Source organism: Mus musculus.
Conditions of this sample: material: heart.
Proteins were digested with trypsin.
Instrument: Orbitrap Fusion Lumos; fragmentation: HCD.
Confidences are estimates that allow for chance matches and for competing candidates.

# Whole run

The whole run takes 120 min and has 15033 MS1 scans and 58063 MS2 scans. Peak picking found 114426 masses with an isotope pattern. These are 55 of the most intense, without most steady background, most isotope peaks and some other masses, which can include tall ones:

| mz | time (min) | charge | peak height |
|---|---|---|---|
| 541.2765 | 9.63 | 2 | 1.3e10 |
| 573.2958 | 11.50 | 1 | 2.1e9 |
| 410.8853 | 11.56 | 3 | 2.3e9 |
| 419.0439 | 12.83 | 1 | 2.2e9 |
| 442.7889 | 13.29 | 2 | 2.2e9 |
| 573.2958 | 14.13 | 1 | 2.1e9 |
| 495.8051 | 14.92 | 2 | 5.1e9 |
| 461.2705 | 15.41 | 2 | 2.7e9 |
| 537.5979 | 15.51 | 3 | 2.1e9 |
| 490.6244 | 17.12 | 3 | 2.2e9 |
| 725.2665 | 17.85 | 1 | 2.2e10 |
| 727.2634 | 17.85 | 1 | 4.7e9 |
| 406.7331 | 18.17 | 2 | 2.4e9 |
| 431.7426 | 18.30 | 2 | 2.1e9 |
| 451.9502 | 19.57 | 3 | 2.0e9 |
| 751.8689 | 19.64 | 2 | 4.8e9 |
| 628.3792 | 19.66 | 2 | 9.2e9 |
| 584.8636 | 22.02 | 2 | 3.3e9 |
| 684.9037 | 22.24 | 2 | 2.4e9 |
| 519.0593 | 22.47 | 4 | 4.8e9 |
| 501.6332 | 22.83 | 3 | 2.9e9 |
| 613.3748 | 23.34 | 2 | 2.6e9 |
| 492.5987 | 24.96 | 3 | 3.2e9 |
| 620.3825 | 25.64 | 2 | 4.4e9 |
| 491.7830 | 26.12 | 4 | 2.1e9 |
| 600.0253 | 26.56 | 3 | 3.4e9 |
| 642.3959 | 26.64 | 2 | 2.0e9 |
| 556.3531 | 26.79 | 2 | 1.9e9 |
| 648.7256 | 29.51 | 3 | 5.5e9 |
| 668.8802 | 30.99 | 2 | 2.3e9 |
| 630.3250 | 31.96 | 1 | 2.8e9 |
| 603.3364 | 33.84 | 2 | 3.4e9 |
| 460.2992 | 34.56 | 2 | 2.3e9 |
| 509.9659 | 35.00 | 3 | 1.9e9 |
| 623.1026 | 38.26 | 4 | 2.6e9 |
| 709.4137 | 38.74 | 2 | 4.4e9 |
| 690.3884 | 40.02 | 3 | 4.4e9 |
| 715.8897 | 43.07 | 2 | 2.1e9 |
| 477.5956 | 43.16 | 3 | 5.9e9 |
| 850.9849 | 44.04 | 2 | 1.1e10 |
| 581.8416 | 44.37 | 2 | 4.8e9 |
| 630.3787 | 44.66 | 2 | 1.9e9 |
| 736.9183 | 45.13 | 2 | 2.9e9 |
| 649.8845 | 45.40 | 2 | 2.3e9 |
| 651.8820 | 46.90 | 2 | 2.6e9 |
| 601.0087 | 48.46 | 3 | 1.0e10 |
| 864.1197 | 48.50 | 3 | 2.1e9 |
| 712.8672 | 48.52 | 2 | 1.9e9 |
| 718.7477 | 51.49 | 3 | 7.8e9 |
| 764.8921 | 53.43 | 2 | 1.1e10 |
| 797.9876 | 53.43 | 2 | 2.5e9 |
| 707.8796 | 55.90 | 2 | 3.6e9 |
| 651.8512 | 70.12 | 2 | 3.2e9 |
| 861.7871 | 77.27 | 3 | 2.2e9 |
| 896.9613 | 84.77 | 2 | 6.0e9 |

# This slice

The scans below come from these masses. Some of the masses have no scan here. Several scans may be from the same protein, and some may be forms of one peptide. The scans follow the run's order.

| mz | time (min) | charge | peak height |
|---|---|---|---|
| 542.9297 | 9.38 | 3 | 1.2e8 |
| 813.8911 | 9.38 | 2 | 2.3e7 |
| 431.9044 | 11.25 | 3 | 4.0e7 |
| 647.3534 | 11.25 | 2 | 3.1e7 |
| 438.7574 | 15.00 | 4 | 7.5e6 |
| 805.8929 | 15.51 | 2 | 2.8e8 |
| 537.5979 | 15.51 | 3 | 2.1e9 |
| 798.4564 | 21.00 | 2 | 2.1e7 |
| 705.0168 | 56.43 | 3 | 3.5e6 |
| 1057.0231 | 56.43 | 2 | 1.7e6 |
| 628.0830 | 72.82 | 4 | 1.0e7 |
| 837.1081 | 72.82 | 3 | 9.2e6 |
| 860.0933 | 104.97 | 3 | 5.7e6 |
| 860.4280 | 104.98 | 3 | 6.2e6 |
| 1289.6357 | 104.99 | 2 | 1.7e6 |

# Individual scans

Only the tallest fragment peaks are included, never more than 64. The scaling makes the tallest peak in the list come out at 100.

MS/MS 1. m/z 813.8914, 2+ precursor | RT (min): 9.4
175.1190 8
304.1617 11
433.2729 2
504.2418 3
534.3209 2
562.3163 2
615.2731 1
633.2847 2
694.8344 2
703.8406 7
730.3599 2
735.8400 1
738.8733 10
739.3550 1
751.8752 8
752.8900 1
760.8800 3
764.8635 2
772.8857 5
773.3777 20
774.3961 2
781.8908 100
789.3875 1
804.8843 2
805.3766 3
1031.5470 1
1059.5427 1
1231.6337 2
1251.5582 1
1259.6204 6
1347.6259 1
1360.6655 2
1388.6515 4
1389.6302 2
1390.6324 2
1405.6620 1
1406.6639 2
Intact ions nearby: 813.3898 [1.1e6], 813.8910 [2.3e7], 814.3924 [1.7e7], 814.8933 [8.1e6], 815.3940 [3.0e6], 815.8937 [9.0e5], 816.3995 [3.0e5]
Matched peaks:
175.1190,y1+
304.1617,y2+
433.2729,b1+
504.2418,y4+
534.3209,a2+
562.3163,b2+
615.2731,y5-H2O+
633.2847,y5+
774.3961,b4-CH4SO+
781.8908,parent-CH4SO++
789.3875,y6+
804.8843,parent-H2O++
805.3766,parent-NH3++
1059.5427,b6-CH4SO+
1259.6204,b8-CH4SO+
Peptide candidates:
#1 (+304.21)-QEM(+15.99)EREAEER	99%

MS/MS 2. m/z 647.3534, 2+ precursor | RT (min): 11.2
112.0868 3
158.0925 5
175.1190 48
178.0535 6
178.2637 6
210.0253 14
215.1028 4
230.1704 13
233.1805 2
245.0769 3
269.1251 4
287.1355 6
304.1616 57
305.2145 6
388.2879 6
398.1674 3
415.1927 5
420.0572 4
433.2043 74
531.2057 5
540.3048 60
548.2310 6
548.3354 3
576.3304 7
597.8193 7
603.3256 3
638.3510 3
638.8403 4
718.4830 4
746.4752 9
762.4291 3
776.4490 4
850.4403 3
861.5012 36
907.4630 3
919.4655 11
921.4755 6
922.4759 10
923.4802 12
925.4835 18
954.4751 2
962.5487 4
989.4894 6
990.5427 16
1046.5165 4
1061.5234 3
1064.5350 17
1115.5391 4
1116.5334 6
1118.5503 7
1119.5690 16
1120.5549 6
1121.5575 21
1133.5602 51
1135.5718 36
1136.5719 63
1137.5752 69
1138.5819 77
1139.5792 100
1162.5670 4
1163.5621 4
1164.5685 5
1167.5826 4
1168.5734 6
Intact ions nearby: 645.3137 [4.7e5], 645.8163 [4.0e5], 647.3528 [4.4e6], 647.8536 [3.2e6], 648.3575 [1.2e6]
Matched peaks:
112.0868,Imm-R-NH3
158.0925,y1-NH3+
175.1190,y1+
215.1028,b2+
287.1355,y2-NH3+
304.1616,y2+
305.2145,cleaved tag
415.1927,y3-H2O+
433.2043,y3+
531.2057,y4-NH3+
540.3048,y6++
548.2310,y4+
597.8193,y7++
638.3510,parent-H2O++
638.8403,parent-NH3++
718.4830,a4+
746.4752,b4+
762.4291,internal-DK(+304.21)VD
776.4490,internal-K(+304.21)VDE
861.5012,b5+
962.5487,a6+
990.5427,b6+
Peptide candidates:
#1 VDK(+304.21)VDEER	99%

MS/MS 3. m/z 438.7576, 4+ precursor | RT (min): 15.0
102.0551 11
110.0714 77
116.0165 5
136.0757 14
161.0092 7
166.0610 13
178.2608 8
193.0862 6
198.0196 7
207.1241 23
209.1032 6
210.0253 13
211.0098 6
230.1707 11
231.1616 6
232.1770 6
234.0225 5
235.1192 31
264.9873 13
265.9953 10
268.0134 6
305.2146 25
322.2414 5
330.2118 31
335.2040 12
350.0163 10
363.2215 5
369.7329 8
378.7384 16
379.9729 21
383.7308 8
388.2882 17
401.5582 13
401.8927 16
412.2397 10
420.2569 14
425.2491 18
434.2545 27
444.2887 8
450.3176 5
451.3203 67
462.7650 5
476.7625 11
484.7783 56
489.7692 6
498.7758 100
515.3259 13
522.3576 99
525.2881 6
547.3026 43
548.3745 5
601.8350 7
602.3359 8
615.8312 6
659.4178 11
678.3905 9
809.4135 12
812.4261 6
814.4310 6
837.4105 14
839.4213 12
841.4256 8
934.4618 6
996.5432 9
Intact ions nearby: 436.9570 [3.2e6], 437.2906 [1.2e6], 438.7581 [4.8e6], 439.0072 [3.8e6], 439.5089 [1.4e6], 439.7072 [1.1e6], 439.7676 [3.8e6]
Matched peaks:
102.0551,Imm-E
110.0714,Imm-H
136.0757,Imm-Y
207.1241,internal-PH-CO
209.1032,internal-HA
231.1616,b1++
235.1192,internal-PH
305.2146,cleaved tag
330.2118,y3++
378.7384,y4++
383.7308,b4++
425.2491,b5-H2O++
434.2545,b5++
451.3203,y1+
484.7783,y6-H2O++
489.7692,b6-H2O++
498.7758,b6++
515.3259,b2-NH3+
522.3576,y2+
547.3026,b7++
601.8350,y8-H2O++
602.3359,y8-H2O++ isotope
615.8312,b8++
659.4178,y3+
678.3905,b3-NH3+
996.5432,b6+
Peptide candidates:
#1 (+304.21)-RAYATEPHAK(+304.21)	99%

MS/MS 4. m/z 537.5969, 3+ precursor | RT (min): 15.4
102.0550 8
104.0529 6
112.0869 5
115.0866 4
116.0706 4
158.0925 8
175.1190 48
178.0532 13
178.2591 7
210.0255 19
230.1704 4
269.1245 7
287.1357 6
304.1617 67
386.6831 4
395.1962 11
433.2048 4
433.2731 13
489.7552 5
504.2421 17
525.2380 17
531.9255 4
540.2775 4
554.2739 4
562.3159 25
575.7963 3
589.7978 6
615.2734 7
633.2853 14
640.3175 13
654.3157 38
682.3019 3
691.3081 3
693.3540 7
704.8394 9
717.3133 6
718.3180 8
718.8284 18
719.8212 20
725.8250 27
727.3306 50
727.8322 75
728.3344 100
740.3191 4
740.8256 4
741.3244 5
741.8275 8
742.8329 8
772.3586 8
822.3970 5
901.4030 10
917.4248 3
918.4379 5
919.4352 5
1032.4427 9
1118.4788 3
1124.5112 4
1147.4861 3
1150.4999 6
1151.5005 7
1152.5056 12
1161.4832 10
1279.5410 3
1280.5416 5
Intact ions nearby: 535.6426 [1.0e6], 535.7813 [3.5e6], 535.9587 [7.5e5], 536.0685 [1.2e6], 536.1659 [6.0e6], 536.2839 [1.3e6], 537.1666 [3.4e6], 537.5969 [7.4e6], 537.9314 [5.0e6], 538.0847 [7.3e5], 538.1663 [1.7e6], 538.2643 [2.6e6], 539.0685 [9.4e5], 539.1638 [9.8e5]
Relative to scan 1, the neutral mass is about 16.00 Da lighter. Shared peaks include scan 1's b1+, b2+, y1+, y2+, y4+ and y5+.
Matched peaks:
102.0550,Imm-E
104.0529,Imm-M
112.0869,Imm-R-NH3
158.0925,y1-NH3+
175.1190,y1+
287.1357,y2-NH3+
304.1617,y2+
386.6831,y6-NH3++
395.1962,y6++
433.2048,y3+
433.2731,b1+
489.7552,b5++
504.2421,y4+
525.2380,y8++
531.9255,parent-NH3+++
554.2739,b6++
562.3159,b2+
589.7978,b7++
615.2734,y5-H2O+
633.2853,y5+
654.3157,b8++
693.3540,b3+
772.3586,y6-NH3+
822.3970,b4+
901.4030,y7-NH3+
1032.4427,y8-NH3+
1161.4832,y9-NH3+
Peptide candidates:
#1 (+304.21)-QEMEREAEER	99%

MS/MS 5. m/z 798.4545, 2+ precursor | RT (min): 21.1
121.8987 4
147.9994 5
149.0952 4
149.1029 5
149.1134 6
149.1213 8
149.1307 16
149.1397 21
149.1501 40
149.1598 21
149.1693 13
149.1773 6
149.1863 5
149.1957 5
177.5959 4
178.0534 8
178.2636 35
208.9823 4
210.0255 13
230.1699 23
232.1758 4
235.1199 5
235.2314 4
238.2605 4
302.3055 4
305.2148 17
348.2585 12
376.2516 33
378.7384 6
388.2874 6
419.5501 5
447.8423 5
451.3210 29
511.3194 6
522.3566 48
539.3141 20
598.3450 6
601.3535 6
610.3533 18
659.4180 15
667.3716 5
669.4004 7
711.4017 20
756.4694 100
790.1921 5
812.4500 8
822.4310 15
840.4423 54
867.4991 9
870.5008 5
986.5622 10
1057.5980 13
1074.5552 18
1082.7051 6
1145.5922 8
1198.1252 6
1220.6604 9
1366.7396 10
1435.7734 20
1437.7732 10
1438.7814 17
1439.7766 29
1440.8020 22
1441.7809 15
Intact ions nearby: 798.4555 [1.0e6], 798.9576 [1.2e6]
Against scan 3, the neutral mass is about 156.11 Da lighter. Shared peaks include scan 3's y1+, y2+, y3+ and y4++. Moved by the same mass: scan 3's b6+ to 840.4423 (b5+ here).
Matched peaks:
235.1199,internal-PH
305.2148,cleaved tag
348.2585,a1+
376.2516,b1+
378.7384,y4++
451.3210,y1+
511.3194,a2+
522.3566,y2+
539.3141,b2+
610.3533,b3+
659.4180,y3+
711.4017,b4+
756.4694,y4+
812.4500,a5+
822.4310,b5-H2O+
840.4423,b5+
867.4991,y5-H2O+
986.5622,y6+
1057.5980,y7+
1074.5552,b7+
1145.5922,b8+
1220.6604,y8+
Peptide candidates:
#1 (+304.21)-AYATEPHAK(+304.21)	99%

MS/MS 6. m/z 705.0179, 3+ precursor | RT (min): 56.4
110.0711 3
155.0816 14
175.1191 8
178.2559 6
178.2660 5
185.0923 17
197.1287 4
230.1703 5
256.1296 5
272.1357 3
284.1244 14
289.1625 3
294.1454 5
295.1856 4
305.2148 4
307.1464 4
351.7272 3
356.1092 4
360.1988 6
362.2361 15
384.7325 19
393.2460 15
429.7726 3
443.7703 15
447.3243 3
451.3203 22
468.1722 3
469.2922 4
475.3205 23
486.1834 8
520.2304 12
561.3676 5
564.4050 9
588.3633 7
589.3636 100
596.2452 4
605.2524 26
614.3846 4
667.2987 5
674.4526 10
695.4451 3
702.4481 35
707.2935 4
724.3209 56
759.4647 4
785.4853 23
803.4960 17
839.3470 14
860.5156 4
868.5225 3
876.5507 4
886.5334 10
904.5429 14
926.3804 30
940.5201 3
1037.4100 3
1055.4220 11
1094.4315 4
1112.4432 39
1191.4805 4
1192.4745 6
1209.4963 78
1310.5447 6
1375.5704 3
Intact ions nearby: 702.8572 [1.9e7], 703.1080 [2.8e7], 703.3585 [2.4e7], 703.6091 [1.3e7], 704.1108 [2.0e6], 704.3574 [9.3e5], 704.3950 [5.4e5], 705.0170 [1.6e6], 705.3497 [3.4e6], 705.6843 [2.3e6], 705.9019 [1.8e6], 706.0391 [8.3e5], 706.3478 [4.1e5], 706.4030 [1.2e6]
Matched peaks:
155.0816,internal-PG
175.1191,y1+
256.1296,internal-TPG
272.1357,y2-NH3+
284.1244,internal-PGE
289.1625,y2+
305.2148,cleaved tag
360.1988,y3+
362.2361,b1+
447.3243,a2+
475.3205,b2+
486.1834,internal-PGESD
520.2304,y4+
561.3676,a3+
589.3636,b3+
596.2452,y11-H2O++
605.2524,y11++
667.2987,y5+
674.4526,a4+
702.4481,b4+
707.2935,y6-NH3+
724.3209,y6+
785.4853,b5-H2O+
803.4960,b5+
839.3470,y7+
876.5507,a6+
886.5334,b6-H2O+
904.5429,b6+
926.3804,y8+
1037.4100,y9-H2O+
1055.4220,y9+
1094.4315,y10-H2O+
1112.4432,y10+
1191.4805,y11-H2O+
1192.4745,y11-NH3+
1209.4963,y11+
1310.5447,y12+
Peptide candidates:
#1 (+304.21)-GLNLTTPGESDGFC(+57.02)ANR	99%

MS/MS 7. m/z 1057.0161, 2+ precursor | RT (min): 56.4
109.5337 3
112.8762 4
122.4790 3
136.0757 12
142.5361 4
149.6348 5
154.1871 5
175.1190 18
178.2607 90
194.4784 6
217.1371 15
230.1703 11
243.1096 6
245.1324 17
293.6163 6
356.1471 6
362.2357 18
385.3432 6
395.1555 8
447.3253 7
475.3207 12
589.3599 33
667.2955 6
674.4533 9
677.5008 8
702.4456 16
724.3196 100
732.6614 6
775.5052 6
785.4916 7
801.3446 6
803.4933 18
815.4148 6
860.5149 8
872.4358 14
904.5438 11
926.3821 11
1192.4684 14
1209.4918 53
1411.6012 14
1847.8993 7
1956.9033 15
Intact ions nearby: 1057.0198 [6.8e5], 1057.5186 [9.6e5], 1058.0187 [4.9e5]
Same neutral mass as scan 6, at another charge and at about the same time. The peaks in common include scan 6's b4+, b5+, b6+, y1+, y5+, y6+, y8+ and y11+.
Matched peaks:
175.1190,y1+
362.2357,b1+
447.3253,a2+
475.3207,b2+
589.3599,b3+
667.2955,y5+
674.4533,a4+
702.4456,b4+
724.3196,y6+
785.4916,b5-H2O+
803.4933,b5+
904.5438,b6+
926.3821,y8+
1192.4684,y11-NH3+
1209.4918,y11+
1411.6012,y13+
Peptide candidates:
#1 (+304.21)-GLNLTTPGESDGFC(+57.02)ANR	99%

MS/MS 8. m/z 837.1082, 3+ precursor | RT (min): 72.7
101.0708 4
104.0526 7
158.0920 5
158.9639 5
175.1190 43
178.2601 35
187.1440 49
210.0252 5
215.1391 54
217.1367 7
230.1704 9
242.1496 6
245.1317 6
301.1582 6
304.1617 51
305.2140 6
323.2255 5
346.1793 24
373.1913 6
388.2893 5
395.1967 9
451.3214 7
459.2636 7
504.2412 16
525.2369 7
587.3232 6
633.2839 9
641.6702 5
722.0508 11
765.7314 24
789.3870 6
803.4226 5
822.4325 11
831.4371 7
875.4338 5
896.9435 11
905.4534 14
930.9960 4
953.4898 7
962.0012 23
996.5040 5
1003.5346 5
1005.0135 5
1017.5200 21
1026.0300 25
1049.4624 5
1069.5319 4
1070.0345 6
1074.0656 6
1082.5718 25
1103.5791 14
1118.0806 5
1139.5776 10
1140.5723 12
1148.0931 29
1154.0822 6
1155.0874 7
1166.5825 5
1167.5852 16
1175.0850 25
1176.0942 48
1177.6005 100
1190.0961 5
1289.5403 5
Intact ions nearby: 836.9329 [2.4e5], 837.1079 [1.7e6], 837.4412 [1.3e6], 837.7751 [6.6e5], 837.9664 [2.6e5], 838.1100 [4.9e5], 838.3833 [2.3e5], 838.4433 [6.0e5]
Against scan 4, this peptide measures about 898.53 Da heavier. The peaks in common include that scan's y1+, y2+, y4+, y5+, y6++ and y8++. Moved by the same mass, divided by the ion's charge: that scan's b6++ to 1003.5346 (b14++ here), b8++ to 1103.5791 (b16++ here).
Matched peaks:
101.0708,Imm-Q
104.0526,Imm-M
158.0920,y1-NH3+
175.1190,y1+
187.1440,a2+
215.1391,b2+
217.1367,internal-LM-CO
242.1496,internal-LQ
245.1317,internal-LM
304.1617,y2+
305.2140,cleaved tag
346.1793,b3+
373.1913,internal-MLQ
395.1967,y6++
459.2636,b4+
504.2412,y4+
525.2369,y8++
587.3232,b5+
633.2839,y5+
722.0508,y15+++
765.7314,y16+++
789.3870,y6+
803.4226,y17+++
831.4371,parent-NH3+++
896.9435,y12-NH3++
905.4534,y12++
953.4898,y13-NH3++
962.0012,y13++
1003.5346,b14++
1017.5200,y14-NH3++
1026.0300,y14++
1049.4624,y8+
1074.0656,y15-NH3++
1082.5718,y15++
1103.5791,b16++
1139.5776,y16-NH3++
1148.0931,y16++
1289.5403,y10-NH3+
Peptide candidates:
#1 TLMLQIAK(+304.21)QEMEREAEER	99%

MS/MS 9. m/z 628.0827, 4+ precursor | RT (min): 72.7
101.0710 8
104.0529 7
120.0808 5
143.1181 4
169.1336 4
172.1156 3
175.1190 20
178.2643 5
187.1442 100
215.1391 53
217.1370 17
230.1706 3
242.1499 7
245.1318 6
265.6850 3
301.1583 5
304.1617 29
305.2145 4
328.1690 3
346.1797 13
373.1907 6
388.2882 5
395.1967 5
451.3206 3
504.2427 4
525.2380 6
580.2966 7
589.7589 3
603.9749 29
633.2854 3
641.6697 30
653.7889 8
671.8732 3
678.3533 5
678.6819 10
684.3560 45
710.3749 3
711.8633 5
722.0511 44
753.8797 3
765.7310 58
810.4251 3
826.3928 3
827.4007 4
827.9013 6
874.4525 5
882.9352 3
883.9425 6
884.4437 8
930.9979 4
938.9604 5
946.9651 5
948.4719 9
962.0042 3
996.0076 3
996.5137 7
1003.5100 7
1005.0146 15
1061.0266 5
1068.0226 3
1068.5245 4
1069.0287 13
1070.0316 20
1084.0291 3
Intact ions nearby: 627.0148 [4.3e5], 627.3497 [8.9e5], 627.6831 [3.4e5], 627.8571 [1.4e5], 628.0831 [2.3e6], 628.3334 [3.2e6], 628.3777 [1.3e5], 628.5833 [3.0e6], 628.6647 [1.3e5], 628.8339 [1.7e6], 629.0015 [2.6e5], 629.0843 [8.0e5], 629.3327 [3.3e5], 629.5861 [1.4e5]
The same neutral mass as scan 8, at another charge and at about the same time. Shared peaks include scan 8's y2+, y4+, y5+, y6++, y8++, y13++, y15+++ and y16+++.
Matched peaks:
101.0710,Imm-Q
104.0529,Imm-M
175.1190,y1+
187.1442,a2+
215.1391,b2+
217.1370,internal-LM-CO
242.1499,internal-LQ
245.1318,internal-LM
304.1617,y2+
305.2145,cleaved tag
328.1690,b3-H2O+
346.1797,b3+
373.1907,internal-MLQ
395.1967,y6++
504.2427,y4+
525.2380,y8++
580.2966,y11+++
589.7589,y9++
603.9749,y12+++
633.2854,y5+
641.6697,y13+++
653.7889,y10++
684.3560,y14+++
722.0511,y15+++
765.7310,y16+++
962.0042,y13++
Peptide candidates:
#1 TLMLQIAK(+304.21)QEMEREAEER	99%

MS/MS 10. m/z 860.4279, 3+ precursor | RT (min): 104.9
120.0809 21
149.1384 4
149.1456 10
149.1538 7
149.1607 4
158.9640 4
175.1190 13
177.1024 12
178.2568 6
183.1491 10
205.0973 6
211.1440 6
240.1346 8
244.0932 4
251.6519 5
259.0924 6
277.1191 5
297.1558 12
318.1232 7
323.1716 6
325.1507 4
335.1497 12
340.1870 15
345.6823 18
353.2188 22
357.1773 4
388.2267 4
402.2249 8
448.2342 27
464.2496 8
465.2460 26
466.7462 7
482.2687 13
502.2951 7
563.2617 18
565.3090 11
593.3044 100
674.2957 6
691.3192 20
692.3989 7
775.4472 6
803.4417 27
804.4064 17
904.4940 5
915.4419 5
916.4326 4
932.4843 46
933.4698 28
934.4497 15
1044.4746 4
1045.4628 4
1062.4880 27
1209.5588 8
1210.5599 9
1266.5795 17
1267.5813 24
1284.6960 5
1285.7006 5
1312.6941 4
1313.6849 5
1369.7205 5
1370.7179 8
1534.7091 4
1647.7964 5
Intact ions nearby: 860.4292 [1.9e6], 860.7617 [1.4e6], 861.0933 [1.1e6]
Matched peaks: no ion series assigned
Peptide candidates: not identified

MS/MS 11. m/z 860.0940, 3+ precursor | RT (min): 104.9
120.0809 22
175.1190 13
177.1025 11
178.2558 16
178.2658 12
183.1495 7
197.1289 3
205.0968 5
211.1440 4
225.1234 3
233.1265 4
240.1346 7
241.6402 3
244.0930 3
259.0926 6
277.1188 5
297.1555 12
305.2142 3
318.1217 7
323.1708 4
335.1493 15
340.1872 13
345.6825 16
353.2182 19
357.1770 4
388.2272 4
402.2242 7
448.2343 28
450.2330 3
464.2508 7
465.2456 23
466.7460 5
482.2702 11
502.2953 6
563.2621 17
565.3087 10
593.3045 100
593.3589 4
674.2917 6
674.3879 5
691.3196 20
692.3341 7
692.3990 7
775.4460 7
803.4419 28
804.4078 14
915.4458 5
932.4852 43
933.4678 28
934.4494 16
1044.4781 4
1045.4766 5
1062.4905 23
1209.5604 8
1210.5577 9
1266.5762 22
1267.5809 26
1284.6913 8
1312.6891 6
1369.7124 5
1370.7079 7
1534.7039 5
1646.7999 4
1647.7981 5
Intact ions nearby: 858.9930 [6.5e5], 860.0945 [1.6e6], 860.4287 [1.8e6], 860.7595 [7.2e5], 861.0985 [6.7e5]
Matched peaks:
120.0809,Imm-F
175.1190,y1+
177.1025,internal-GF-CO
183.1495,internal-PL-CO
205.0968,internal-GF
211.1440,internal-PL
244.0930,internal-QD
259.0926,internal-EE
277.1188,internal-FE
305.2142,cleaved tag
318.1217,y2-NH3+
335.1493,y2+
340.1872,internal-PLE
357.1770,internal-LQD
448.2343,y3+
465.2456,b1+
563.2621,y4+
565.3087,a2+
593.3045,b2+
674.2917,y5-NH3+
691.3196,y5+
775.4460,a4+
803.4419,b4+
804.4078,y6+
932.4852,b5+
1044.4781,y8-H2O+
1045.4766,y8-H2O+ isotope
1062.4905,y8+
1209.5604,y9+
1210.5577,y9+ isotope
1266.5762,y10+
1267.5809,y10+ isotope
1284.6913,a9+
1312.6891,b9+
1369.7124,b10+
1370.7079,b10+ isotope
1646.7999,y14+
1647.7981,y14+ isotope
Peptide candidates:
#1 (+304.21)-C(+57.02)QPLELD(-18.01)GLGFEELQDLC(+57.02)R	85%

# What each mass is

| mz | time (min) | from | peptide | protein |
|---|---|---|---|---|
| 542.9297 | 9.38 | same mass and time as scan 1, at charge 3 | (+304.21)-QEM(+15.99)EREAEER | Tnni3 |
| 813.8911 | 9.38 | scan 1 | (+304.21)-QEM(+15.99)EREAEER | Tnni3 |
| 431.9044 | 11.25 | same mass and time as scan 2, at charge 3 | VDK(+304.21)VDEER | Tnni3 |
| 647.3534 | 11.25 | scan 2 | VDK(+304.21)VDEER | Tnni3 |
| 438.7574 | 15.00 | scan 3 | (+304.21)-RAYATEPHAK(+304.21) | Tnni3 |
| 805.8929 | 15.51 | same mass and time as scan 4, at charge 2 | (+304.21)-QEMEREAEER | Tnni3 |
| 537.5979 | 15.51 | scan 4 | (+304.21)-QEMEREAEER | Tnni3 |
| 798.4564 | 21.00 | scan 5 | (+304.21)-AYATEPHAK(+304.21) | Tnni3 |
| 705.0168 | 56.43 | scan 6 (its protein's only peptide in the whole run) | (+304.21)-GLNLTTPGESDGFC(+57.02)ANR | Coro7 (rests on one peptide) |
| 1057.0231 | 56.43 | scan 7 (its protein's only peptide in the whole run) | (+304.21)-GLNLTTPGESDGFC(+57.02)ANR | Coro7 (rests on one peptide) |
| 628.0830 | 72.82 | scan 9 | TLMLQIAK(+304.21)QEMEREAEER | Tnni3 |
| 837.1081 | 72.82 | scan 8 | TLMLQIAK(+304.21)QEMEREAEER | Tnni3 |
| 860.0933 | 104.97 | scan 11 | (+304.21)-C(+57.02)QPLELD(-18.01)GLGFEELQDLC(+57.02)R | Tnni3 |
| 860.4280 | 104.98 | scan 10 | not assigned | - |
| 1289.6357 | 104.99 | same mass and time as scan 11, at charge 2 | (+304.21)-C(+57.02)QPLELD(-18.01)GLGFEELQDLC(+57.02)R | Tnni3 |

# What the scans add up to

- Scans 1, 2, 3, 4, 5, 8, 9 and 11: 6 peptides of Troponin I, cardiac muscle (Tnni3, P48787). These scans cover residues 28-37, 52-69, 81-99 and 105-112 of its 211 residues.